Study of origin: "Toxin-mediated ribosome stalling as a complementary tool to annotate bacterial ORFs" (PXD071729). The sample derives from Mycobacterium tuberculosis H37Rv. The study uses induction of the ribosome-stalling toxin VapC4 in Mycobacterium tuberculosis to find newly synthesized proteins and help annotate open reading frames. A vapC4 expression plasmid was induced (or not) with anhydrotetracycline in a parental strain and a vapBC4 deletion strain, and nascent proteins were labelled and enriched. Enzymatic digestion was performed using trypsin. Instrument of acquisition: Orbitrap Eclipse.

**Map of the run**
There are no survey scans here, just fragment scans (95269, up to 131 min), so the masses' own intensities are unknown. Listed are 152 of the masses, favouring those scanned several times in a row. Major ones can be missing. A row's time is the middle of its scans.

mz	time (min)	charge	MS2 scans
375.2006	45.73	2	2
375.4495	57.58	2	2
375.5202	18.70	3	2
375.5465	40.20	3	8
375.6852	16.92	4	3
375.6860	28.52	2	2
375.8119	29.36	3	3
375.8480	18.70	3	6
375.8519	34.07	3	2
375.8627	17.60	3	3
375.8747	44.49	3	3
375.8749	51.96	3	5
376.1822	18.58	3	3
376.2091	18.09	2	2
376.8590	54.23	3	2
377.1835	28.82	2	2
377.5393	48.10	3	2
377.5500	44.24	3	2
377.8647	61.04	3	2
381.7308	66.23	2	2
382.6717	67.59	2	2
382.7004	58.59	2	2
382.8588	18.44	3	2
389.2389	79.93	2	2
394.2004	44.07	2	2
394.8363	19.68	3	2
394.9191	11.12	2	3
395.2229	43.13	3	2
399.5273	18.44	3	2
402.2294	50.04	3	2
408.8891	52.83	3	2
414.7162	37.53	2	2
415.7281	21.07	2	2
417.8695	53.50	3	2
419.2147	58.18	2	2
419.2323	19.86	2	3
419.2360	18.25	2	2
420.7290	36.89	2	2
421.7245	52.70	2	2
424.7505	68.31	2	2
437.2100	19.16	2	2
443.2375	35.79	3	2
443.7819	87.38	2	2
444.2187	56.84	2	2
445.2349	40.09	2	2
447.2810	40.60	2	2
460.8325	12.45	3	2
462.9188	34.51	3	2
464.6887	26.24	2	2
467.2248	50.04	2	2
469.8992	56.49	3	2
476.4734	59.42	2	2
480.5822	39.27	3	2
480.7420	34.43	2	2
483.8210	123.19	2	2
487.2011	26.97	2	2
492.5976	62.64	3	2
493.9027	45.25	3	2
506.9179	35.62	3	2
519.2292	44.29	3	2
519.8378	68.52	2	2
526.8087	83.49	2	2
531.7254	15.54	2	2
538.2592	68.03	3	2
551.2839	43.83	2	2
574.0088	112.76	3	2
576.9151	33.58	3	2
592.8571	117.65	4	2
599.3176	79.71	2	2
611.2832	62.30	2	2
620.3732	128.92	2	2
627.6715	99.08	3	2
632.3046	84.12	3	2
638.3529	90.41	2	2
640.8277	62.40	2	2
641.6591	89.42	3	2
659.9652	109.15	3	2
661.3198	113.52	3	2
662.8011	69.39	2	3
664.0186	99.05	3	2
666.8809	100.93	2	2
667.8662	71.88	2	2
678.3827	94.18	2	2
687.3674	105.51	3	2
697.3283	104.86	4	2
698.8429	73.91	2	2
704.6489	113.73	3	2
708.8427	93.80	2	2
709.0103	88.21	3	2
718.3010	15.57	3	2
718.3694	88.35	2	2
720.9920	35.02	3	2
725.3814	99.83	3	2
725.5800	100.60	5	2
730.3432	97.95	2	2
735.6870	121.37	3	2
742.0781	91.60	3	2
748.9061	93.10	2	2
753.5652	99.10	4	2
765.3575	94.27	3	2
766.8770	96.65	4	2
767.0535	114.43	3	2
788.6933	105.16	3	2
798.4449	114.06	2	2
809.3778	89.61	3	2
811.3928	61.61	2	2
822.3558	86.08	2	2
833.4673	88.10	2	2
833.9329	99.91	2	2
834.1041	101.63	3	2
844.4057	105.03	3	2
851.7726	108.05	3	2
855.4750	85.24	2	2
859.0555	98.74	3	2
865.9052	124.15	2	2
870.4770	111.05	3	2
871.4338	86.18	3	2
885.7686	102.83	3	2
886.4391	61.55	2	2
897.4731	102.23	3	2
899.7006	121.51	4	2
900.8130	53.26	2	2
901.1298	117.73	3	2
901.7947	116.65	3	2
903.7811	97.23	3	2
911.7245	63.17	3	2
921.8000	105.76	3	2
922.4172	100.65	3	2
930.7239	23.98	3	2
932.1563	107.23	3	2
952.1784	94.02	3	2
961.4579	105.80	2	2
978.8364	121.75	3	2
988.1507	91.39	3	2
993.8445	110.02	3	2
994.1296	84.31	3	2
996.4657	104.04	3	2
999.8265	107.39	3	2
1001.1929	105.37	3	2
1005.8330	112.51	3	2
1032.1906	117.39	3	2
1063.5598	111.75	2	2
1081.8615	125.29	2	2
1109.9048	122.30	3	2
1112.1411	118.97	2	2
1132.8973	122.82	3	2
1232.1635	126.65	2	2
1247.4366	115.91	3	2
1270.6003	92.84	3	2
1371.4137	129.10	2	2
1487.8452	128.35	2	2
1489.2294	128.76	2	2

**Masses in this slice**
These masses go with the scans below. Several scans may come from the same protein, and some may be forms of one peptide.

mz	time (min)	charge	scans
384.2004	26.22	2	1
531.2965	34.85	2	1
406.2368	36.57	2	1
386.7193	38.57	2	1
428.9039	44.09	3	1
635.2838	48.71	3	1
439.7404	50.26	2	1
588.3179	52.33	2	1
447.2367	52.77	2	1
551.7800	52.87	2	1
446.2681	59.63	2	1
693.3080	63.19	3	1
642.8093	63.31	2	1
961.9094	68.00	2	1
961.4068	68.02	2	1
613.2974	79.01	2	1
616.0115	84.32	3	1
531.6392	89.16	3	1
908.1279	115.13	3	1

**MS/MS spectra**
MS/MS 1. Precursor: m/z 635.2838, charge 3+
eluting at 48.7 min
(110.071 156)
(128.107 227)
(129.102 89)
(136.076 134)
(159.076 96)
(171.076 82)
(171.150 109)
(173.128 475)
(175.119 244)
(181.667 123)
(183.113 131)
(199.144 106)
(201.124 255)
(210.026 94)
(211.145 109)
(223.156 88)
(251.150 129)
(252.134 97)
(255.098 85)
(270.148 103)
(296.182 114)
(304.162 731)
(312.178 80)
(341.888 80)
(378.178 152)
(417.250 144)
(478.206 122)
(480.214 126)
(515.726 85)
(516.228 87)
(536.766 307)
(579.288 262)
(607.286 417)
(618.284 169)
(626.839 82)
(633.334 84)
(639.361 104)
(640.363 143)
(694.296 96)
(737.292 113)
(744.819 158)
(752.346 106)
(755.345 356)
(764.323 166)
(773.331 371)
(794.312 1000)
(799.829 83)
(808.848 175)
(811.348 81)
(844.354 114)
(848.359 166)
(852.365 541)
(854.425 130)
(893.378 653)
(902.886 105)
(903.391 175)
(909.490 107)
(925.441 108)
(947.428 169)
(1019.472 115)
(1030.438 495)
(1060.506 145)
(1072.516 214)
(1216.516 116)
Rank 1: VTSAGTGNWHVGSC[+57.0215]ADER
Assignment confidence: 99%
Fragment annotation:
(110.071 156) "imm(H)"
(128.107 227) "?"
(129.102 89) "?"
(136.076 134) "?"
(159.076 96) "internal-SA"
(171.076 82) "?"
(171.150 109) "?"
(173.128 475) "a2"
(175.119 244) "y1"
(181.667 123) "?"
(183.113 131) "b2-H2O"
(199.144 106) "?"
(201.124 255) "b2"
(210.026 94) "?"
(211.145 109) "?"
(223.156 88) "?"
(251.150 129) "?"
(252.134 97) "?"
(255.098 85) "?"
(270.148 103) "b3-H2O"
(296.182 114) "?"
(304.162 731) "y2"
(312.178 80) "?"
(341.888 80) "?"
(378.178 152) "?"
(417.250 144) "?"
(478.206 122) "?"
(480.214 126) "?"
(515.726 85) "y9++"
(516.228 87) "y9++ isotope"
(536.766 307) "?"
(579.288 262) "?"
(607.286 417) "?"
(618.284 169) "?"
(626.839 82) "?"
(633.334 84) "?"
(639.361 104) "?"
(640.363 143) "?"
(694.296 96) "y12++"
(737.292 113) "y6"
(744.819 158) "y13++"
(752.346 106) "?"
(755.345 356) "?"
(764.323 166) "y14-H2O++"
(773.331 371) "y14++"
(794.312 1000) "y7"
(799.829 83) "?"
(808.848 175) "y15++"
(811.348 81) "?"
(844.354 114) "?"
(848.359 166) "?"
(852.365 541) "y16++"
(854.425 130) "?"
(893.378 653) "y8"
(902.886 105) "y17++"
(903.391 175) "y17++ isotope"
(909.490 107) "?"
(925.441 108) "?"
(947.428 169) "?"
(1019.472 115) "?"
(1030.438 495) "y9"
(1060.506 145) "?"
(1072.516 214) "?"
(1216.516 116) "y10"

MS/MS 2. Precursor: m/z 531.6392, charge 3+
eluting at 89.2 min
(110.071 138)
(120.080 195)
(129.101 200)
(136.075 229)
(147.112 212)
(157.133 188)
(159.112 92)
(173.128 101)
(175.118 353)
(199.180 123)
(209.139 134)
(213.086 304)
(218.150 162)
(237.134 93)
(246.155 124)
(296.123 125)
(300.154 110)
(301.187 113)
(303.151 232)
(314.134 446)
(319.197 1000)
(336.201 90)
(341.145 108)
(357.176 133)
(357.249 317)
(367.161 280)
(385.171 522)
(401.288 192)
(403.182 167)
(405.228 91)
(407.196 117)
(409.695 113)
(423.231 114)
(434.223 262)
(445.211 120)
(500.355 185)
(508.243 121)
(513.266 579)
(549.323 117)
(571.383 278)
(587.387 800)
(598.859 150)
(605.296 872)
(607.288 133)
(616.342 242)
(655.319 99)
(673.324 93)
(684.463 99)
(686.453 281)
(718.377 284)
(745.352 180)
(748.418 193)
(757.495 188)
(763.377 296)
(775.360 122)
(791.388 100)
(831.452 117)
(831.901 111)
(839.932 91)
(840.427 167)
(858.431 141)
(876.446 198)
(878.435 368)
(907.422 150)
Rank 1: HVVSVNGDTITLPLK
Assignment confidence: 90%
Fragment annotation:
(110.071 138) "imm(H)"
(120.080 195) "?"
(129.101 200) "y1-H2O"
(136.075 229) "?"
(147.112 212) "y1"
(157.133 188) "?"
(159.112 92) "?"
(173.128 101) "?"
(175.118 353) "?"
(199.180 123) "?"
(209.139 134) "a2"
(213.086 304) "?"
(218.150 162) "?"
(237.134 93) "b2"
(246.155 124) "?"
(296.123 125) "?"
(300.154 110) "?"
(301.187 113) "?"
(303.151 232) "?"
(314.134 446) "?"
(319.197 1000) "?"
(336.201 90) "b3"
(341.145 108) "?"
(357.176 133) "?"
(357.249 317) "y3"
(367.161 280) "?"
(385.171 522) "?"
(401.288 192) "?"
(403.182 167) "?"
(405.228 91) "b4-H2O"
(407.196 117) "?"
(409.695 113) "?"
(423.231 114) "b4"
(434.223 262) "?"
(445.211 120) "?"
(500.355 185) "?"
(508.243 121) "?"
(513.266 579) "?"
(549.323 117) "?"
(571.383 278) "y5"
(587.387 800) "?"
(598.859 150) "?"
(605.296 872) "?"
(607.288 133) "?"
(616.342 242) "?"
(655.319 99) "?"
(673.324 93) "?"
(684.463 99) "y6"
(686.453 281) "?"
(718.377 284) "?"
(745.352 180) "?"
(748.418 193) "?"
(757.495 188) "?"
(763.377 296) "?"
(775.360 122) "?"
(791.388 100) "?"
(831.452 117) "?"
(831.901 111) "?"
(839.932 91) "?"
(840.427 167) "?"
(858.431 141) "?"
(876.446 198) "?"
(878.435 368) "?"
(907.422 150) "?"

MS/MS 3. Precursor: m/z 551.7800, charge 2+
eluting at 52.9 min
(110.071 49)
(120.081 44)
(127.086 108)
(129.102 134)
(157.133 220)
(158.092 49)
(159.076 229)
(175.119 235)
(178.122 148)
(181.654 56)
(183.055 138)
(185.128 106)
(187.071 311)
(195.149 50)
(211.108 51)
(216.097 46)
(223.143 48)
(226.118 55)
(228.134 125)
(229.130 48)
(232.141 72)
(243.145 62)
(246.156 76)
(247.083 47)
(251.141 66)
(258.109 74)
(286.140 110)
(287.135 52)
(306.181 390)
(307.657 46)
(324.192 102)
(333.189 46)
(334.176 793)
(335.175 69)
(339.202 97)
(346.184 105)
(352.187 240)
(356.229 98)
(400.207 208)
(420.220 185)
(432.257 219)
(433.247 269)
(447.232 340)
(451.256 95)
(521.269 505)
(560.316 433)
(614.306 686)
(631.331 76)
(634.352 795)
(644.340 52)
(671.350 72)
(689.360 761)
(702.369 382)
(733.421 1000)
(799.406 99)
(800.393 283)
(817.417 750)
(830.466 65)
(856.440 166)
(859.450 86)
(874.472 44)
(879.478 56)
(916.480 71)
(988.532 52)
Rank 1: DAVQELTNGR
Assignment confidence: 99%
Fragment annotation:
(110.071 49) "?"
(120.081 44) "?"
(127.086 108) "?"
(129.102 134) "?"
(157.133 220) "?"
(158.092 49) "y1-NH3"
(159.076 229) "a2"
(175.119 235) "y1"
(178.122 148) "?"
(181.654 56) "?"
(183.055 138) "?"
(185.128 106) "?"
(187.071 311) "b2"
(195.149 50) "?"
(211.108 51) "?"
(216.097 46) "?"
(223.143 48) "?"
(226.118 55) "?"
(228.134 125) "?"
(229.130 48) "?"
(232.141 72) "y2"
(243.145 62) "?"
(246.156 76) "?"
(247.083 47) "?"
(251.141 66) "?"
(258.109 74) "?"
(286.140 110) "b3"
(287.135 52) "?"
(306.181 390) "?"
(307.657 46) "?"
(324.192 102) "?"
(333.189 46) "?"
(334.176 793) "?"
(335.175 69) "?"
(339.202 97) "?"
(346.184 105) "y3"
(352.187 240) "?"
(356.229 98) "?"
(400.207 208) "y7-H2O++"
(420.220 185) "?"
(432.257 219) "?"
(433.247 269) "?"
(447.232 340) "y4"
(451.256 95) "?"
(521.269 505) "?"
(560.316 433) "y5"
(614.306 686) "?"
(631.331 76) "?"
(634.352 795) "?"
(644.340 52) "?"
(671.350 72) "y6-H2O"
(689.360 761) "y6"
(702.369 382) "?"
(733.421 1000) "?"
(799.406 99) "y7-H2O"
(800.393 283) "y7-NH3"
(817.417 750) "y7"
(830.466 65) "?"
(856.440 166) "?"
(859.450 86) "?"
(874.472 44) "?"
(879.478 56) "?"
(916.480 71) "y8"
(988.532 52) "?"

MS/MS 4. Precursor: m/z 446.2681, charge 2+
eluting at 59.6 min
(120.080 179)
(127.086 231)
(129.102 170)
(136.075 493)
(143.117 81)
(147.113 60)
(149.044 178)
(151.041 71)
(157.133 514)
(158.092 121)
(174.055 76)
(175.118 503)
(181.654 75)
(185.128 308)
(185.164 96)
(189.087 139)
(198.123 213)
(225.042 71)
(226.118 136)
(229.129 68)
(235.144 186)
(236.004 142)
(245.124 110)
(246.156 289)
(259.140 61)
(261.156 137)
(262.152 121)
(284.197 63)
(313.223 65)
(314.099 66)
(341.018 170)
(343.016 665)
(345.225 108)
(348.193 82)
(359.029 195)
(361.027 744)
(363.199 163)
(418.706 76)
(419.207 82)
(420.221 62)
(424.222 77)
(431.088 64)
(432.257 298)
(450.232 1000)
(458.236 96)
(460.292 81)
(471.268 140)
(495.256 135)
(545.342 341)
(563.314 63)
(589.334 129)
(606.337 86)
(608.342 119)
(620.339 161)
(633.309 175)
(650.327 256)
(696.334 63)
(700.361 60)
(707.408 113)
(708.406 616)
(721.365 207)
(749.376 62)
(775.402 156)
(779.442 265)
Rank 1: ALVLAYNK
Assignment confidence: 99%
Fragment annotation:
(120.080 179) "?"
(127.086 231) "?"
(129.102 170) "y1-H2O"
(136.075 493) "imm(Y)"
(143.117 81) "?"
(147.113 60) "y1"
(149.044 178) "?"
(151.041 71) "?"
(157.133 514) "a2"
(158.092 121) "?"
(174.055 76) "?"
(175.118 503) "?"
(181.654 75) "?"
(185.128 308) "b2"
(185.164 96) "?"
(189.087 139) "?"
(198.123 213) "?"
(225.042 71) "?"
(226.118 136) "?"
(229.129 68) "?"
(235.144 186) "?"
(236.004 142) "?"
(245.124 110) "?"
(246.156 289) "?"
(259.140 61) "?"
(261.156 137) "y2"
(262.152 121) "?"
(284.197 63) "b3"
(313.223 65) "?"
(314.099 66) "?"
(341.018 170) "?"
(343.016 665) "?"
(345.225 108) "?"
(348.193 82) "?"
(359.029 195) "?"
(361.027 744) "?"
(363.199 163) "?"
(418.706 76) "?"
(419.207 82) "?"
(420.221 62) "?"
(424.222 77) "y3"
(431.088 64) "?"
(432.257 298) "?"
(450.232 1000) "?"
(458.236 96) "?"
(460.292 81) "?"
(471.268 140) "?"
(495.256 135) "y4"
(545.342 341) "?"
(563.314 63) "?"
(589.334 129) "?"
(606.337 86) "?"
(608.342 119) "y5"
(620.339 161) "?"
(633.309 175) "?"
(650.327 256) "?"
(696.334 63) "?"
(700.361 60) "?"
(707.408 113) "y6"
(708.406 616) "?"
(721.365 207) "?"
(749.376 62) "?"
(775.402 156) "?"
(779.442 265) "?"
Looks chimeric with: LAYVGITR, charge 2, m/z 446.77; its peaks: 175.118 = y1 | 348.193 = b3 | 545.342 = y5 | 708.406 = y6 | 779.442 = y7

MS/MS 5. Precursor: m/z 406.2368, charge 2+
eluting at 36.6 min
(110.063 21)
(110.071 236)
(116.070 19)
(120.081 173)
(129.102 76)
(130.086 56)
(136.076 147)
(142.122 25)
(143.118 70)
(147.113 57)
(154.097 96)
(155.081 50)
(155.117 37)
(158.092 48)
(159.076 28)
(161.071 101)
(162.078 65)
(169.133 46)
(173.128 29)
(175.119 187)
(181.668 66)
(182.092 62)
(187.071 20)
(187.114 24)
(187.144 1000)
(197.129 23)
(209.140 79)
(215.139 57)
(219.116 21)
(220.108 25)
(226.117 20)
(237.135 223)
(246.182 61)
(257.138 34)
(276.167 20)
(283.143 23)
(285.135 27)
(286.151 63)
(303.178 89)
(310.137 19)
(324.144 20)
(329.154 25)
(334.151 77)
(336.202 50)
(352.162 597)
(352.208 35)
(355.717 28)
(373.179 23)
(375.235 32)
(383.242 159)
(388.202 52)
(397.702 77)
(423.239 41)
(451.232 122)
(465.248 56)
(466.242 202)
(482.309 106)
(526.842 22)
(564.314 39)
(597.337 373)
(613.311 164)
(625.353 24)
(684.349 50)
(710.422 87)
Rank 1: TLDVHVK
Assignment confidence: 99%
Fragment annotation:
(110.063 21) "?"
(110.071 236) "imm(H)"
(116.070 19) "?"
(120.081 173) "?"
(129.102 76) "y1-H2O"
(130.086 56) "y1-NH3"
(136.076 147) "?"
(142.122 25) "?"
(143.118 70) "?"
(147.113 57) "y1"
(154.097 96) "?"
(155.081 50) "?"
(155.117 37) "?"
(158.092 48) "?"
(159.076 28) "?"
(161.071 101) "?"
(162.078 65) "?"
(169.133 46) "?"
(173.128 29) "?"
(175.119 187) "?"
(181.668 66) "?"
(182.092 62) "?"
(187.071 20) "?"
(187.114 24) "?"
(187.144 1000) "a2"
(197.129 23) "b2-H2O"
(209.140 79) "?"
(215.139 57) "b2"
(219.116 21) "?"
(220.108 25) "?"
(226.117 20) "?"
(237.135 223) "?"
(246.182 61) "y2"
(257.138 34) "?"
(276.167 20) "?"
(283.143 23) "?"
(285.135 27) "?"
(286.151 63) "?"
(303.178 89) "?"
(310.137 19) "?"
(324.144 20) "?"
(329.154 25) "?"
(334.151 77) "?"
(336.202 50) "internal-VHV"
(352.162 597) "internal-DVH"
(352.208 35) "?"
(355.717 28) "y6++"
(373.179 23) "?"
(375.235 32) "?"
(383.242 159) "y3"
(388.202 52) "?"
(397.702 77) "?"
(423.239 41) "?"
(451.232 122) "internal-DVHV"
(465.248 56) "internal-LDVH"
(466.242 202) "?"
(482.309 106) "y4"
(526.842 22) "?"
(564.314 39) "?"
(597.337 373) "y5"
(613.311 164) "?"
(625.353 24) "?"
(684.349 50) "?"
(710.422 87) "y6"

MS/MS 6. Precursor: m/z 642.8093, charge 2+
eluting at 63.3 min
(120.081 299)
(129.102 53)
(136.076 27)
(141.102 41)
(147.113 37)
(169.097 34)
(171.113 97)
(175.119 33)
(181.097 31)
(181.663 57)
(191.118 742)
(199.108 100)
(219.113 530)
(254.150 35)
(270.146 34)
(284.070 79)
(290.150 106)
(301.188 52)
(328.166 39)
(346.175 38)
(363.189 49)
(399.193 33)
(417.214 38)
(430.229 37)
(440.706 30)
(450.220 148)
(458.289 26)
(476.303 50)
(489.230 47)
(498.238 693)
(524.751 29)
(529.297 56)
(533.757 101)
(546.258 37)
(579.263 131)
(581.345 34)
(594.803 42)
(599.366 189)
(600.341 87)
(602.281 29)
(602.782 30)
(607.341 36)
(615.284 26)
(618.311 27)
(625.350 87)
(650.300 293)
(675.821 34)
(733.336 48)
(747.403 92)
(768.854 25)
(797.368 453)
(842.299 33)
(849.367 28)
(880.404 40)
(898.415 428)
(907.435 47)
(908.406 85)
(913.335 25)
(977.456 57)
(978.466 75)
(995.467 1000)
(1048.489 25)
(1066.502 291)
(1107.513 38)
Rank 1: AFAPTFAESSEK
Assignment confidence: 99%
Fragment annotation:
(120.081 299) "imm(F)"
(129.102 53) "y1-H2O"
(136.076 27) "?"
(141.102 41) "internal-AP-CO"
(147.113 37) "y1"
(169.097 34) "internal-AP"
(171.113 97) "internal-PT-CO"
(175.119 33) "?"
(181.097 31) "internal-PT-H2O"
(181.663 57) "?"
(191.118 742) "a2"
(199.108 100) "internal-PT"
(219.113 530) "b2"
(254.150 35) "?"
(270.146 34) "internal-APT"
(284.070 79) "?"
(290.150 106) "b3"
(301.188 52) "?"
(328.166 39) "internal-PTF-H2O"
(346.175 38) "internal-PTF"
(363.189 49) "y3"
(399.193 33) "?"
(417.214 38) "internal-FAPT"
(430.229 37) "?"
(440.706 30) "y8-H2O++"
(450.220 148) "y4"
(458.289 26) "?"
(476.303 50) "?"
(489.230 47) "y9-H2O++"
(498.238 693) "y9++"
(524.751 29) "y10-H2O++"
(529.297 56) "?"
(533.757 101) "y10++"
(546.258 37) "internal-PTFAE"
(579.263 131) "y5"
(581.345 34) "?"
(594.803 42) "?"
(599.366 189) "?"
(600.341 87) "?"
(602.281 29) "?"
(602.782 30) "?"
(607.341 36) "?"
(615.284 26) "?"
(618.311 27) "?"
(625.350 87) "?"
(650.300 293) "y6"
(675.821 34) "?"
(733.336 48) "?"
(747.403 92) "?"
(768.854 25) "?"
(797.368 453) "y7"
(842.299 33) "?"
(849.367 28) "?"
(880.404 40) "y8-H2O"
(898.415 428) "y8"
(907.435 47) "?"
(908.406 85) "?"
(913.335 25) "?"
(977.456 57) "y9-H2O"
(978.466 75) "?"
(995.467 1000) "y9"
(1048.489 25) "y10-H2O"
(1066.502 291) "y10"
(1107.513 38) "?"

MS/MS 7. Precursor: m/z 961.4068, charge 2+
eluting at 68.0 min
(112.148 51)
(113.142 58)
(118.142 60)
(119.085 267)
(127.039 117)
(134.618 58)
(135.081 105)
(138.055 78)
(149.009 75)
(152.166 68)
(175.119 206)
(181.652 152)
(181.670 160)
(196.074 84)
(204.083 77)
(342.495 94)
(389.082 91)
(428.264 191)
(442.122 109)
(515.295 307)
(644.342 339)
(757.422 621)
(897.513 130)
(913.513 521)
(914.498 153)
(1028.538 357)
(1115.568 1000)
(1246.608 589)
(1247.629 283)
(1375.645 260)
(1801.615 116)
Rank 1: GGDDDSEMSDGVLESGPVR
Assignment confidence: 99%
Fragment annotation:
(112.148 51) "?"
(113.142 58) "?"
(118.142 60) "?"
(119.085 267) "?"
(127.039 117) "?"
(134.618 58) "?"
(135.081 105) "?"
(138.055 78) "?"
(149.009 75) "?"
(152.166 68) "?"
(175.119 206) "y1"
(181.652 152) "?"
(181.670 160) "?"
(196.074 84) "?"
(204.083 77) "?"
(342.495 94) "?"
(389.082 91) "?"
(428.264 191) "y4"
(442.122 109) "b5-H2O"
(515.295 307) "y5"
(644.342 339) "y6"
(757.422 621) "y7"
(897.513 130) "?"
(913.513 521) "y9"
(914.498 153) "?"
(1028.538 357) "y10"
(1115.568 1000) "y11"
(1246.608 589) "y12"
(1247.629 283) "?"
(1375.645 260) "y13"
(1801.615 116) "?"

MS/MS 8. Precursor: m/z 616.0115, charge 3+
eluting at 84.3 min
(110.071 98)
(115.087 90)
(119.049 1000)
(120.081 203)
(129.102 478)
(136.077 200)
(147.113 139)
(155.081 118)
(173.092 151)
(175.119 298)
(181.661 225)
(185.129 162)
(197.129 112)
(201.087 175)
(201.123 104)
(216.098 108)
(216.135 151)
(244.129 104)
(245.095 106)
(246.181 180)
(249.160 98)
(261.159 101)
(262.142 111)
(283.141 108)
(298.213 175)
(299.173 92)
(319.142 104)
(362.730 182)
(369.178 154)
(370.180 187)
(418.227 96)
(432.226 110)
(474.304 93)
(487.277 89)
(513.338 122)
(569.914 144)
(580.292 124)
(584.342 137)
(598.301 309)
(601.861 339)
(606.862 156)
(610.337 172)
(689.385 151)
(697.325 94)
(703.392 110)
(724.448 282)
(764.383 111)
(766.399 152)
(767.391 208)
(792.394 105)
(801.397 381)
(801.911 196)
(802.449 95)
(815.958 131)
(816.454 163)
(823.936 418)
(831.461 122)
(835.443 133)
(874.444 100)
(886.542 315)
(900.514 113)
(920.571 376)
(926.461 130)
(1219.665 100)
Rank 1: SKIEADPANPVHLVTVR
Assignment confidence: 90%
Fragment annotation:
(110.071 98) "imm(H)"
(115.087 90) "?"
(119.049 1000) "?"
(120.081 203) "?"
(129.102 478) "?"
(136.077 200) "?"
(147.113 139) "?"
(155.081 118) "?"
(173.092 151) "?"
(175.119 298) "y1"
(181.661 225) "?"
(185.129 162) "?"
(197.129 112) "?"
(201.087 175) "?"
(201.123 104) "?"
(216.098 108) "?"
(216.135 151) "b2"
(244.129 104) "?"
(245.095 106) "?"
(246.181 180) "?"
(249.160 98) "?"
(261.159 101) "?"
(262.142 111) "?"
(283.141 108) "?"
(298.213 175) "?"
(299.173 92) "?"
(319.142 104) "?"
(362.730 182) "y6++"
(369.178 154) "?"
(370.180 187) "?"
(418.227 96) "?"
(432.226 110) "?"
(474.304 93) "y4"
(487.277 89) "?"
(513.338 122) "?"
(569.914 144) "?"
(580.292 124) "?"
(584.342 137) "?"
(598.301 309) "?"
(601.861 339) "y11++"
(606.862 156) "?"
(610.337 172) "parent-NH3+++"
(689.385 151) "?"
(697.325 94) "?"
(703.392 110) "?"
(724.448 282) "y6"
(764.383 111) "?"
(766.399 152) "?"
(767.391 208) "?"
(792.394 105) "?"
(801.397 381) "?"
(801.911 196) "?"
(802.449 95) "?"
(815.958 131) "y15++"
(816.454 163) "y15++ isotope"
(823.936 418) "?"
(831.461 122) "?"
(835.443 133) "?"
(874.444 100) "?"
(886.542 315) "?"
(900.514 113) "?"
(920.571 376) "y8"
(926.461 130) "b9"
(1219.665 100) "?"

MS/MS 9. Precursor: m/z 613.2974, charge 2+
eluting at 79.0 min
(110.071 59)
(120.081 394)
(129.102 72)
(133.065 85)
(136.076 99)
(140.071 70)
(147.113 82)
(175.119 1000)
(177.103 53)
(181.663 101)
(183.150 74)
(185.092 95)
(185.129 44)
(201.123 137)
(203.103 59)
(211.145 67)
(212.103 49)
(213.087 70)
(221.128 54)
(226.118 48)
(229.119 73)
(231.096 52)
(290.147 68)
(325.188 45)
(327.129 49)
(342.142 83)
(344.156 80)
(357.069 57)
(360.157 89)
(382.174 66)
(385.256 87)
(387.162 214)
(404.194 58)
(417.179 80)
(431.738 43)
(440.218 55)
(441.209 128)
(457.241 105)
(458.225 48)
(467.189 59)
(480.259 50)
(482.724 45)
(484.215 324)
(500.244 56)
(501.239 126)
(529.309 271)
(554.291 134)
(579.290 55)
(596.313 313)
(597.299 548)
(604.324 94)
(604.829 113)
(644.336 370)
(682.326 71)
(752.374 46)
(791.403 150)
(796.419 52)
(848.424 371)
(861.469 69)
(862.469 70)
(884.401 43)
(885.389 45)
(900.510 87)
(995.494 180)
Rank 1: ETFGFDGSPIR
Assignment confidence: 99%
Fragment annotation:
(110.071 59) "?"
(120.081 394) "imm(F)"
(129.102 72) "?"
(133.065 85) "?"
(136.076 99) "?"
(140.071 70) "?"
(147.113 82) "?"
(175.119 1000) "y1"
(177.103 53) "?"
(181.663 101) "?"
(183.150 74) "?"
(185.092 95) "?"
(185.129 44) "?"
(201.123 137) "?"
(203.103 59) "a2"
(211.145 67) "?"
(212.103 49) "?"
(213.087 70) "b2-H2O"
(221.128 54) "?"
(226.118 48) "?"
(229.119 73) "?"
(231.096 52) "b2"
(290.147 68) "?"
(325.188 45) "?"
(327.129 49) "?"
(342.142 83) "?"
(344.156 80) "?"
(357.069 57) "?"
(360.157 89) "b3-H2O"
(382.174 66) "?"
(385.256 87) "y3"
(387.162 214) "?"
(404.194 58) "?"
(417.179 80) "b4-H2O"
(431.738 43) "?"
(440.218 55) "?"
(441.209 128) "?"
(457.241 105) "?"
(458.225 48) "?"
(467.189 59) "internal-FGFD"
(480.259 50) "?"
(482.724 45) "?"
(484.215 324) "?"
(500.244 56) "?"
(501.239 126) "?"
(529.309 271) "y5"
(554.291 134) "?"
(579.290 55) "?"
(596.313 313) "?"
(597.299 548) "?"
(604.324 94) "?"
(604.829 113) "?"
(644.336 370) "y6"
(682.326 71) "?"
(752.374 46) "?"
(791.403 150) "y7"
(796.419 52) "?"
(848.424 371) "y8"
(861.469 69) "?"
(862.469 70) "?"
(884.401 43) "?"
(885.389 45) "?"
(900.510 87) "?"
(995.494 180) "y9"

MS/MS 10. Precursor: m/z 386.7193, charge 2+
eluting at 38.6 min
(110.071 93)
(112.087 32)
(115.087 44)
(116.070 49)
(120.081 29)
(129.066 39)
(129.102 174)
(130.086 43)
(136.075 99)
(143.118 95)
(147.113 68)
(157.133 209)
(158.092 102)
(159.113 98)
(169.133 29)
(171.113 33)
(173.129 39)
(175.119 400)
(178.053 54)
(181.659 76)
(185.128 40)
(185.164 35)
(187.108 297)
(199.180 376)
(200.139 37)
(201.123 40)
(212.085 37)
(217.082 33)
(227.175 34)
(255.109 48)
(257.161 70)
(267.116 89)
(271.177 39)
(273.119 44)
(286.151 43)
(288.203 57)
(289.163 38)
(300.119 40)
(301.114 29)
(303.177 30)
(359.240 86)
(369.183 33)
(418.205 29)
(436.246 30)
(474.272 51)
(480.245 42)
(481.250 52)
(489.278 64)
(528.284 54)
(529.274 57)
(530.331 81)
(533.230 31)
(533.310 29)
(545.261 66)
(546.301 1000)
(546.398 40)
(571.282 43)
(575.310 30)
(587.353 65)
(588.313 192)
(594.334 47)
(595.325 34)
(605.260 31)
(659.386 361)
Rank 1: ALNDAIR
Assignment confidence: 80%
Fragment annotation:
(110.071 93) "?"
(112.087 32) "imm(R-NH3)"
(115.087 44) "?"
(116.070 49) "?"
(120.081 29) "?"
(129.066 39) "?"
(129.102 174) "?"
(130.086 43) "?"
(136.075 99) "?"
(143.118 95) "?"
(147.113 68) "?"
(157.133 209) "a2"
(158.092 102) "y1-NH3"
(159.113 98) "?"
(169.133 29) "?"
(171.113 33) "?"
(173.129 39) "?"
(175.119 400) "y1"
(178.053 54) "?"
(181.659 76) "?"
(185.128 40) "b2"
(185.164 35) "?"
(187.108 297) "?"
(199.180 376) "?"
(200.139 37) "?"
(201.123 40) "?"
(212.085 37) "?"
(217.082 33) "?"
(227.175 34) "?"
(255.109 48) "?"
(257.161 70) "?"
(267.116 89) "?"
(271.177 39) "a3"
(273.119 44) "?"
(286.151 43) "?"
(288.203 57) "y2"
(289.163 38) "?"
(300.119 40) "?"
(301.114 29) "internal-NDA"
(303.177 30) "?"
(359.240 86) "y3"
(369.183 33) "?"
(418.205 29) "?"
(436.246 30) "?"
(474.272 51) "y4"
(480.245 42) "?"
(481.250 52) "?"
(489.278 64) "?"
(528.284 54) "?"
(529.274 57) "?"
(530.331 81) "?"
(533.230 31) "?"
(533.310 29) "?"
(545.261 66) "?"
(546.301 1000) "?"
(546.398 40) "?"
(571.282 43) "y5-NH3"
(575.310 30) "?"
(587.353 65) "?"
(588.313 192) "y5"
(594.334 47) "?"
(595.325 34) "?"
(605.260 31) "?"
(659.386 361) "?"

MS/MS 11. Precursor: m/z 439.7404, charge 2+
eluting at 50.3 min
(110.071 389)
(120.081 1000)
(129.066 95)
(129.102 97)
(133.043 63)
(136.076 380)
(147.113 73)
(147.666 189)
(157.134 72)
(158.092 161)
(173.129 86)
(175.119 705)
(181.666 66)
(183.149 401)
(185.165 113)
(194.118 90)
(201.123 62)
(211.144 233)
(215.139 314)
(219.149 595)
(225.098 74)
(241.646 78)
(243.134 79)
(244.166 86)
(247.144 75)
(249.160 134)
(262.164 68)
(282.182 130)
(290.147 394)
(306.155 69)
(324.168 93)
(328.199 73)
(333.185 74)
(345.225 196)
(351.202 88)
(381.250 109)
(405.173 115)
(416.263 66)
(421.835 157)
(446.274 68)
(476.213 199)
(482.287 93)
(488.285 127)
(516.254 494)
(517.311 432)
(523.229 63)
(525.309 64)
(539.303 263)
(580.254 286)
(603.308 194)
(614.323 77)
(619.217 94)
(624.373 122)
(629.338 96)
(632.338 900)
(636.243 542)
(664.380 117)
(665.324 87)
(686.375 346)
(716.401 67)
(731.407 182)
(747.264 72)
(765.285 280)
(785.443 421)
Rank 1: FVDTAGLR
Assignment confidence: 99%
Fragment annotation:
(110.071 389) "?"
(120.081 1000) "imm(F)"
(129.066 95) "?"
(129.102 97) "?"
(133.043 63) "?"
(136.076 380) "?"
(147.113 73) "?"
(147.666 189) "?"
(157.134 72) "?"
(158.092 161) "y1-NH3"
(173.129 86) "?"
(175.119 705) "y1"
(181.666 66) "?"
(183.149 401) "?"
(185.165 113) "?"
(194.118 90) "?"
(201.123 62) "?"
(211.144 233) "?"
(215.139 314) "?"
(219.149 595) "a2"
(225.098 74) "?"
(241.646 78) "?"
(243.134 79) "?"
(244.166 86) "?"
(247.144 75) "b2"
(249.160 134) "?"
(262.164 68) "?"
(282.182 130) "?"
(290.147 394) "?"
(306.155 69) "?"
(324.168 93) "?"
(328.199 73) "y3-NH3"
(333.185 74) "?"
(345.225 196) "y3"
(351.202 88) "?"
(381.250 109) "?"
(405.173 115) "?"
(416.263 66) "y4"
(421.835 157) "?"
(446.274 68) "?"
(476.213 199) "?"
(482.287 93) "?"
(488.285 127) "?"
(516.254 494) "?"
(517.311 432) "y5"
(523.229 63) "?"
(525.309 64) "?"
(539.303 263) "?"
(580.254 286) "?"
(603.308 194) "?"
(614.323 77) "y6-H2O"
(619.217 94) "?"
(624.373 122) "?"
(629.338 96) "?"
(632.338 900) "y6"
(636.243 542) "?"
(664.380 117) "?"
(665.324 87) "?"
(686.375 346) "?"
(716.401 67) "?"
(731.407 182) "y7"
(747.264 72) "?"
(765.285 280) "?"
(785.443 421) "?"
Looks chimeric with: VSHPIVFGHAVR, charge 3, m/z 440.25; its peaks: 324.168 = b3 | 482.287 = y4 | 539.303 = y5 | 686.375 = y6 | 785.443 = y7

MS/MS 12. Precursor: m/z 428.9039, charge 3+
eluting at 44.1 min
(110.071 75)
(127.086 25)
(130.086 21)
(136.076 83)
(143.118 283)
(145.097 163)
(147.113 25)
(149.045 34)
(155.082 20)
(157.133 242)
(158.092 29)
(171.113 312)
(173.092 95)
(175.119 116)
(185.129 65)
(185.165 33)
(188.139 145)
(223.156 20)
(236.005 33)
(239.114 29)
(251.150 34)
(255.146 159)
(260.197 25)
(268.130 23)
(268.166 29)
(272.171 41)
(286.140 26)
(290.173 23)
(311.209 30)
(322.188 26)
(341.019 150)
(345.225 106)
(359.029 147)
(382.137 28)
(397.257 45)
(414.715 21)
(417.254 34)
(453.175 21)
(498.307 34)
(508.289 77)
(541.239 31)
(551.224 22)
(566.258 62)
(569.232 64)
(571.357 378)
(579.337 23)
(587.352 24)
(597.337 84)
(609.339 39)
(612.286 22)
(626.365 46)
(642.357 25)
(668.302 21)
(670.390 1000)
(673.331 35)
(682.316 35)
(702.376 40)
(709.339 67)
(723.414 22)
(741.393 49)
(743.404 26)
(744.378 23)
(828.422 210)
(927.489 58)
Rank 1: no reliable match
Several fragments fit a peptide of similar m/z: ALTAVSDQTHIK, charge 3, m/z 428.57; its peaks: 147.113 = y1 | 185.129 = b2 | 260.197 = y2 | 397.257 = y3 | 498.307 = y4 | 626.365 = y5 | 741.393 = y6 | 828.422 = y7 | 927.489 = y8

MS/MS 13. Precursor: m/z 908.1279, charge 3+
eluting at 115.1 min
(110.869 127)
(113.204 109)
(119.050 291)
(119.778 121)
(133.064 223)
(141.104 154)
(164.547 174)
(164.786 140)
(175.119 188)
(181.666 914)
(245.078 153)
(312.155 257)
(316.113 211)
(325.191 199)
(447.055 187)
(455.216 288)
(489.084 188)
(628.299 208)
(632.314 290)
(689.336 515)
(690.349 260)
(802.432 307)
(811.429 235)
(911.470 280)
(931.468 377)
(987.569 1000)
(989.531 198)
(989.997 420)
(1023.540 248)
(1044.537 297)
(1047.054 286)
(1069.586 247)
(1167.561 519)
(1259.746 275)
Rank 1: SVVHEAAGTTVDPVDSLIELGGDVWR
Assignment confidence: 90%
Fragment annotation:
(110.869 127) "?"
(113.204 109) "?"
(119.050 291) "?"
(119.778 121) "?"
(133.064 223) "?"
(141.104 154) "?"
(164.547 174) "?"
(164.786 140) "?"
(175.119 188) "y1"
(181.666 914) "?"
(245.078 153) "?"
(312.155 257) "b6++"
(316.113 211) "?"
(325.191 199) "?"
(447.055 187) "?"
(455.216 288) "?"
(489.084 188) "?"
(628.299 208) "?"
(632.314 290) "y5"
(689.336 515) "y6"
(690.349 260) "?"
(802.432 307) "y7"
(811.429 235) "?"
(911.470 280) "?"
(931.468 377) "y8"
(987.569 1000) "?"
(989.531 198) "?"
(989.997 420) "?"
(1023.540 248) "?"
(1044.537 297) "y9"
(1047.054 286) "?"
(1069.586 247) "?"
(1167.561 519) "b12"
(1259.746 275) "?"

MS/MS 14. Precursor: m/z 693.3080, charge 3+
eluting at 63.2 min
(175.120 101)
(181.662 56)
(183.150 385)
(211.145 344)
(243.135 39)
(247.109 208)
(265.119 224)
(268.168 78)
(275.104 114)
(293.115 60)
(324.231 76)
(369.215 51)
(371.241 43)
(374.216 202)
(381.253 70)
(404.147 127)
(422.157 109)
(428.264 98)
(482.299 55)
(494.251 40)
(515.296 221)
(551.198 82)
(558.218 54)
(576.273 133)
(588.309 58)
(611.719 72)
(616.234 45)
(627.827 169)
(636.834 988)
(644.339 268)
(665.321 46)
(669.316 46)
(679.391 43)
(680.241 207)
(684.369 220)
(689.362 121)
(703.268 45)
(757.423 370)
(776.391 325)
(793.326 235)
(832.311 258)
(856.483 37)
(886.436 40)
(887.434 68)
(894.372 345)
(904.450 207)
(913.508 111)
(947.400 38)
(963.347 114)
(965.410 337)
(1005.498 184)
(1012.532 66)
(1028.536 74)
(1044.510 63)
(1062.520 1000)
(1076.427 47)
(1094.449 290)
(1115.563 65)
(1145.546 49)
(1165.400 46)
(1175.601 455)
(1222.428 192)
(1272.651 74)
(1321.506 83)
Against scan 7, the neutral mass is about 156.10 Da heavier. Shared peaks include that scan's y1, y4, y5, y6, y7, y9, y10 and y11.
Rank 1: RGGDDDSEMSDGVLESGPVR
Assignment confidence: 99%
Fragment annotation:
(175.120 101) "y1"
(181.662 56) "?"
(183.150 385) "?"
(211.145 344) "?"
(243.135 39) "?"
(247.109 208) "?"
(265.119 224) "?"
(268.168 78) "?"
(275.104 114) "?"
(293.115 60) "?"
(324.231 76) "?"
(369.215 51) "?"
(371.241 43) "y3"
(374.216 202) "?"
(381.253 70) "?"
(404.147 127) "?"
(422.157 109) "?"
(428.264 98) "y4"
(482.299 55) "?"
(494.251 40) "?"
(515.296 221) "y5"
(551.198 82) "?"
(558.218 54) "?"
(576.273 133) "?"
(588.309 58) "?"
(611.719 72) "b12++"
(616.234 45) "b6"
(627.827 169) "?"
(636.834 988) "?"
(644.339 268) "y6"
(665.321 46) "?"
(669.316 46) "?"
(679.391 43) "?"
(680.241 207) "?"
(684.369 220) "?"
(689.362 121) "?"
(703.268 45) "b7"
(757.423 370) "y7"
(776.391 325) "?"
(793.326 235) "?"
(832.311 258) "b8"
(856.483 37) "y8"
(886.436 40) "?"
(887.434 68) "?"
(894.372 345) "?"
(904.450 207) "?"
(913.508 111) "y9"
(947.400 38) "?"
(963.347 114) "b9"
(965.410 337) "?"
(1005.498 184) "?"
(1012.532 66) "?"
(1028.536 74) "y10"
(1044.510 63) "?"
(1062.520 1000) "?"
(1076.427 47) "?"
(1094.449 290) "?"
(1115.563 65) "y11"
(1145.546 49) "?"
(1165.400 46) "b11"
(1175.601 455) "?"
(1222.428 192) "b12"
(1272.651 74) "?"
(1321.506 83) "b13"
Looks chimeric with: LPIGTQSLSDAQR, charge 2, m/z 693.37; its peaks: 211.145 = b2 | 324.231 = b3 | 374.216 = y3 | 381.253 = b4 | 482.299 = b5 | 576.273 = y5 | 689.362 = y6 | 776.391 = y7 | 904.450 = y8 | 1005.498 = y9 | 1012.532 = b10 | 1062.520 = y10 | 1175.601 = y11 | 1272.651 = y12

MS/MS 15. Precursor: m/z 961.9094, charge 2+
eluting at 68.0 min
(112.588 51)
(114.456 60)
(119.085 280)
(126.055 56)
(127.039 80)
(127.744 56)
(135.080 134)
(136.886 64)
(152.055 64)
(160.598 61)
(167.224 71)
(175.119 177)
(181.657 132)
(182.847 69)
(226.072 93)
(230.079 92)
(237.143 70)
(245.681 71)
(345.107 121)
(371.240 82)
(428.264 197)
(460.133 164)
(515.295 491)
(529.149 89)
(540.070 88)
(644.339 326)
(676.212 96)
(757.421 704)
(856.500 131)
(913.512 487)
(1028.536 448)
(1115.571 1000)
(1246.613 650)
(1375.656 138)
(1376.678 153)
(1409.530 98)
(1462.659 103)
Rank 1: GGDDDSEMSDGVLESGPVR picked at isotope +1
Assignment confidence: 99%
Fragment annotation:
(112.588 51) "?"
(114.456 60) "?"
(119.085 280) "?"
(126.055 56) "?"
(127.039 80) "?"
(127.744 56) "?"
(135.080 134) "?"
(136.886 64) "?"
(152.055 64) "?"
(160.598 61) "?"
(167.224 71) "?"
(175.119 177) "y1"
(181.657 132) "?"
(182.847 69) "?"
(226.072 93) "?"
(230.079 92) "b3"
(237.143 70) "?"
(245.681 71) "?"
(345.107 121) "b4"
(371.240 82) "y3"
(428.264 197) "y4"
(460.133 164) "b5"
(515.295 491) "y5"
(529.149 89) "b6-H2O"
(540.070 88) "?"
(644.339 326) "y6"
(676.212 96) "b7"
(757.421 704) "y7"
(856.500 131) "y8"
(913.512 487) "y9"
(1028.536 448) "y10"
(1115.571 1000) "y11"
(1246.613 650) "y12"
(1375.656 138) "y13"
(1376.678 153) "?"
(1409.530 98) "?"
(1462.659 103) "?"

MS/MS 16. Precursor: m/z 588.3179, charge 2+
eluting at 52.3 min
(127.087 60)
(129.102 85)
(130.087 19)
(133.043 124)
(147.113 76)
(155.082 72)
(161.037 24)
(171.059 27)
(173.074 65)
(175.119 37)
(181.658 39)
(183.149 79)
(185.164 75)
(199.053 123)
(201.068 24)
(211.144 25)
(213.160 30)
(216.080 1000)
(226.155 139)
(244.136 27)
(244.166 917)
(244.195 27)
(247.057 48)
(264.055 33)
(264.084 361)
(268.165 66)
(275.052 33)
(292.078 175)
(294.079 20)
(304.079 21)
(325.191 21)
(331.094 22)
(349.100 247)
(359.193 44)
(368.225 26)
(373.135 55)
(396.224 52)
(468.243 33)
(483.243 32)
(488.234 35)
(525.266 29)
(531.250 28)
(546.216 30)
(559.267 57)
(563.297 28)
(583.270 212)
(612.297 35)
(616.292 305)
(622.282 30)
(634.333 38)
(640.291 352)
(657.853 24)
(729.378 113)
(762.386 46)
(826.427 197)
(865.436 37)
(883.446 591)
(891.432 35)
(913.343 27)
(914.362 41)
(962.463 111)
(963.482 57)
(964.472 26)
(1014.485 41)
Rank 1: LVAEQASVAMR picked at isotope +1
Assignment confidence: 65%
Fragment annotation:
(127.087 60) "?"
(129.102 85) "?"
(130.087 19) "?"
(133.043 124) "?"
(147.113 76) "?"
(155.082 72) "?"
(161.037 24) "?"
(171.059 27) "?"
(173.074 65) "?"
(175.119 37) "y1"
(181.658 39) "?"
(183.149 79) "?"
(185.164 75) "a2"
(199.053 123) "?"
(201.068 24) "?"
(211.144 25) "?"
(213.160 30) "b2"
(216.080 1000) "?"
(226.155 139) "?"
(244.136 27) "?"
(244.166 917) "?"
(244.195 27) "?"
(247.057 48) "?"
(264.055 33) "?"
(264.084 361) "?"
(268.165 66) "?"
(275.052 33) "?"
(292.078 175) "?"
(294.079 20) "?"
(304.079 21) "?"
(325.191 21) "?"
(331.094 22) "?"
(349.100 247) "?"
(359.193 44) "?"
(368.225 26) "?"
(373.135 55) "?"
(396.224 52) "?"
(468.243 33) "?"
(483.243 32) "?"
(488.234 35) "?"
(525.266 29) "?"
(531.250 28) "?"
(546.216 30) "?"
(559.267 57) "?"
(563.297 28) "y5"
(583.270 212) "?"
(612.297 35) "?"
(616.292 305) "?"
(622.282 30) "?"
(634.333 38) "y6"
(640.291 352) "?"
(657.853 24) "?"
(729.378 113) "?"
(762.386 46) "y7"
(826.427 197) "?"
(865.436 37) "?"
(883.446 591) "?"
(891.432 35) "y8"
(913.343 27) "?"
(914.362 41) "?"
(962.463 111) "y9"
(963.482 57) "?"
(964.472 26) "?"
(1014.485 41) "?"

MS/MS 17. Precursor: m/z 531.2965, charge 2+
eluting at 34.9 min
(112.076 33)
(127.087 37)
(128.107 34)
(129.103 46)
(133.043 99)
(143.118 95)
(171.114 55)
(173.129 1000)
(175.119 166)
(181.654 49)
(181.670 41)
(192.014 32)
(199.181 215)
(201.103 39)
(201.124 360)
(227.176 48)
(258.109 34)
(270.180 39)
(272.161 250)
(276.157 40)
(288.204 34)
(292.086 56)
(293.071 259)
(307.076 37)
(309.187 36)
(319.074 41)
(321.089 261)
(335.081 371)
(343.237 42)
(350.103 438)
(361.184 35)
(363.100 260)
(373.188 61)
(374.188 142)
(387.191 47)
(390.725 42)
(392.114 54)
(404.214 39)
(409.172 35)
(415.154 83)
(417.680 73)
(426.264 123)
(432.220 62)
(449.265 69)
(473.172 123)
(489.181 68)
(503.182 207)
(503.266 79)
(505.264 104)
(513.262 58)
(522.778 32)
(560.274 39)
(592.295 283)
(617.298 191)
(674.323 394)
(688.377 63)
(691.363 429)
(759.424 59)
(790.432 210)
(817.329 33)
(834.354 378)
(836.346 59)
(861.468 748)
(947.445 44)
Rank 1: TVAVVSTQEK
Assignment confidence: 99%
Fragment annotation:
(112.076 33) "?"
(127.087 37) "?"
(128.107 34) "?"
(129.103 46) "y1-H2O"
(133.043 99) "?"
(143.118 95) "internal-VA-CO"
(171.114 55) "internal-VA"
(173.129 1000) "a2"
(175.119 166) "?"
(181.654 49) "?"
(181.670 41) "?"
(192.014 32) "?"
(199.181 215) "?"
(201.103 39) "?"
(201.124 360) "b2"
(227.176 48) "?"
(258.109 34) "internal-QE"
(270.180 39) "internal-VAV"
(272.161 250) "b3"
(276.157 40) "y2"
(288.204 34) "?"
(292.086 56) "?"
(293.071 259) "?"
(307.076 37) "?"
(309.187 36) "?"
(319.074 41) "?"
(321.089 261) "?"
(335.081 371) "?"
(343.237 42) "?"
(350.103 438) "?"
(361.184 35) "?"
(363.100 260) "?"
(373.188 61) "?"
(374.188 142) "?"
(387.191 47) "y3-NH3"
(390.725 42) "?"
(392.114 54) "?"
(404.214 39) "y3"
(409.172 35) "?"
(415.154 83) "?"
(417.680 73) "?"
(426.264 123) "?"
(432.220 62) "?"
(449.265 69) "?"
(473.172 123) "?"
(489.181 68) "?"
(503.182 207) "?"
(503.266 79) "?"
(505.264 104) "y4"
(513.262 58) "?"
(522.778 32) "parent-NH3++"
(560.274 39) "?"
(592.295 283) "y5"
(617.298 191) "?"
(674.323 394) "?"
(688.377 63) "?"
(691.363 429) "y6"
(759.424 59) "?"
(790.432 210) "y7"
(817.329 33) "?"
(834.354 378) "?"
(836.346 59) "?"
(861.468 748) "y8"
(947.445 44) "?"

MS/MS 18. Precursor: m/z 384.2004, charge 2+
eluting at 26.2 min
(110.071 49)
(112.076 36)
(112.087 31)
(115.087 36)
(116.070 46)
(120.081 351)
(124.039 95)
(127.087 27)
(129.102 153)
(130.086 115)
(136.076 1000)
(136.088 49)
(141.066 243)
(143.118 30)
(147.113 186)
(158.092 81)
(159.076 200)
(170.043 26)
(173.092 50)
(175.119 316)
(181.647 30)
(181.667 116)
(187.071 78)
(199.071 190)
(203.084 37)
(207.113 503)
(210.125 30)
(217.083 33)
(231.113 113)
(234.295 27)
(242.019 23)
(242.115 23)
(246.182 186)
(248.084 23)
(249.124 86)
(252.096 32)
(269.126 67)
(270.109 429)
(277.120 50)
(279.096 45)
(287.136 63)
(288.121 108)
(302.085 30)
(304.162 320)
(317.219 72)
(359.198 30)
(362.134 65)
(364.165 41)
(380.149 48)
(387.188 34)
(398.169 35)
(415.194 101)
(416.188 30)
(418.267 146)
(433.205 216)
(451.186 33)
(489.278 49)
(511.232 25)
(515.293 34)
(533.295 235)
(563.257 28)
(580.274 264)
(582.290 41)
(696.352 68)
Rank 1: AYDTAVK
Assignment confidence: 99%
Fragment annotation:
(110.071 49) "?"
(112.076 36) "?"
(112.087 31) "?"
(115.087 36) "?"
(116.070 46) "?"
(120.081 351) "?"
(124.039 95) "?"
(127.087 27) "?"
(129.102 153) "y1-H2O"
(130.086 115) "y1-NH3"
(136.076 1000) "imm(Y)"
(136.088 49) "?"
(141.066 243) "?"
(143.118 30) "?"
(147.113 186) "y1"
(158.092 81) "?"
(159.076 200) "?"
(170.043 26) "?"
(173.092 50) "?"
(175.119 316) "?"
(181.647 30) "?"
(181.667 116) "?"
(187.071 78) "?"
(199.071 190) "?"
(203.084 37) "?"
(207.113 503) "a2"
(210.125 30) "?"
(217.083 33) "?"
(231.113 113) "?"
(234.295 27) "?"
(242.019 23) "?"
(242.115 23) "?"
(246.182 186) "y2"
(248.084 23) "?"
(249.124 86) "?"
(252.096 32) "?"
(269.126 67) "?"
(270.109 429) "internal-DTA-H2O"
(277.120 50) "?"
(279.096 45) "?"
(287.136 63) "?"
(288.121 108) "internal-DTA"
(302.085 30) "?"
(304.162 320) "?"
(317.219 72) "y3"
(359.198 30) "?"
(362.134 65) "?"
(364.165 41) "?"
(380.149 48) "?"
(387.188 34) "internal-DTAV"
(398.169 35) "?"
(415.194 101) "?"
(416.188 30) "?"
(418.267 146) "y4"
(433.205 216) "?"
(451.186 33) "b4"
(489.278 49) "?"
(511.232 25) "?"
(515.293 34) "?"
(533.295 235) "y5"
(563.257 28) "?"
(580.274 264) "?"
(582.290 41) "?"
(696.352 68) "y6"

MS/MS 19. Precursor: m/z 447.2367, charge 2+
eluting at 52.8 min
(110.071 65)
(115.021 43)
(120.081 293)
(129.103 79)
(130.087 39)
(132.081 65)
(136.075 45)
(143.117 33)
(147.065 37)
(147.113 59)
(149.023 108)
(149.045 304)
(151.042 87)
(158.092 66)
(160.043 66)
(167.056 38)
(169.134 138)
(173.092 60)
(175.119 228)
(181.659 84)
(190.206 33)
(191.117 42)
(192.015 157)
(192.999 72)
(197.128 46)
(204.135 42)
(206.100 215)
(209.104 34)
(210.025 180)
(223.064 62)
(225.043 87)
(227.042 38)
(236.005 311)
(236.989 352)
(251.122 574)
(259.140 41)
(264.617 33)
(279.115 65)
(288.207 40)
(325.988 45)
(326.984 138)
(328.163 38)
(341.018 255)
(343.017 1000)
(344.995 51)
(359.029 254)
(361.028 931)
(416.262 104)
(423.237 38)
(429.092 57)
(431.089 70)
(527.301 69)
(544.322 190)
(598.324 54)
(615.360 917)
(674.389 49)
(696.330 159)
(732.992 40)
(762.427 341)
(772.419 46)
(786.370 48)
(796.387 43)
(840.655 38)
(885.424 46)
Rank 1: MFAQQLR
Assignment confidence: 99%
Fragment annotation:
(110.071 65) "?"
(115.021 43) "?"
(120.081 293) "imm(F)"
(129.103 79) "?"
(130.087 39) "?"
(132.081 65) "?"
(136.075 45) "?"
(143.117 33) "?"
(147.065 37) "?"
(147.113 59) "?"
(149.023 108) "?"
(149.045 304) "?"
(151.042 87) "?"
(158.092 66) "y1-NH3"
(160.043 66) "?"
(167.056 38) "?"
(169.134 138) "?"
(173.092 60) "?"
(175.119 228) "y1"
(181.659 84) "?"
(190.206 33) "?"
(191.117 42) "?"
(192.015 157) "?"
(192.999 72) "?"
(197.128 46) "?"
(204.135 42) "?"
(206.100 215) "?"
(209.104 34) "?"
(210.025 180) "?"
(223.064 62) "?"
(225.043 87) "?"
(227.042 38) "?"
(236.005 311) "?"
(236.989 352) "?"
(251.122 574) "a2"
(259.140 41) "?"
(264.617 33) "?"
(279.115 65) "b2"
(288.207 40) "y2"
(325.988 45) "?"
(326.984 138) "?"
(328.163 38) "internal-AQQ"
(341.018 255) "?"
(343.017 1000) "?"
(344.995 51) "?"
(359.029 254) "?"
(361.028 931) "?"
(416.262 104) "y3"
(423.237 38) "?"
(429.092 57) "?"
(431.089 70) "?"
(527.301 69) "y4-NH3"
(544.322 190) "y4"
(598.324 54) "y5-NH3"
(615.360 917) "y5"
(674.389 49) "?"
(696.330 159) "?"
(732.992 40) "?"
(762.427 341) "y6"
(772.419 46) "?"
(786.370 48) "?"
(796.387 43) "?"
(840.655 38) "?"
(885.424 46) "?"

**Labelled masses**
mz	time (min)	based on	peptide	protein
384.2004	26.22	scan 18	AYDTAVK	gpgP
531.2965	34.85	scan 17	TVAVVSTQEK	fadB4
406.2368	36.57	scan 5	TLDVHVK	regX3
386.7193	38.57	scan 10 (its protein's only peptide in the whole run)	ALNDAIR (uncertain)	vapB37, if the peptide is right (rests on one peptide)
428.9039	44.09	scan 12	unassigned	-
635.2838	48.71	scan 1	VTSAGTGNWHVGSC[+57.0215]ADER	ptpA
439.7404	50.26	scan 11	FVDTAGLR	der
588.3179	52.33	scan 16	LVAEQASVAMR picked at isotope +1 (uncertain)	der, if the peptide is right
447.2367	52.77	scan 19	MFAQQLR	ptpA
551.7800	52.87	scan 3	DAVQELTNGR	fadB4
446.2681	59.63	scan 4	ALVLAYNK	der
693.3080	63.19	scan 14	RGGDDDSEMSDGVLESGPVR	regX3
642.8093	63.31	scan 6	AFAPTFAESSEK	trxB1
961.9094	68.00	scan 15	GGDDDSEMSDGVLESGPVR picked at isotope +1	regX3
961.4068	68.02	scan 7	GGDDDSEMSDGVLESGPVR	regX3
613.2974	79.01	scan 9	ETFGFDGSPIR	der
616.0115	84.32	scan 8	SKIEADPANPVHLVTVR	regX3
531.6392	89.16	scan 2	HVVSVNGDTITLPLK	regX3
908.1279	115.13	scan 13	SVVHEAAGTTVDPVDSLIELGGDVWR	der

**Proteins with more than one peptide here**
- Scans 1 and 19: 2 peptides of Low molecular weight protein-tyrosine phosphatase A (ptpA, P9WIA1). These scans cover residues 24-30 and 40-57 of its 163 residues.
- Scans 2, 5, 7, 8, 14 and 15: 5 peptides of Sensory transduction protein RegX3 (regX3, P9WGL9). These scans cover residues 118-137, 143-157, 193-199 and 203-219 of its 227 residues.
- Scans 3 and 17: 2 peptides of Probable NADPH quinone oxidoreductase FadB4 (NADPH:quinone reductase) (Zeta-crystallin) (fadB4, P95185). These scans cover residues 166-175 and 195-204 of its 323 residues.
- Scans 4, 9, 11 and 13: 4 peptides of GTPase Der (der, P9WNL3). These scans cover residues 225-258, 312-319 and 439-449 of its 463 residues. Scan 16 may belong here too.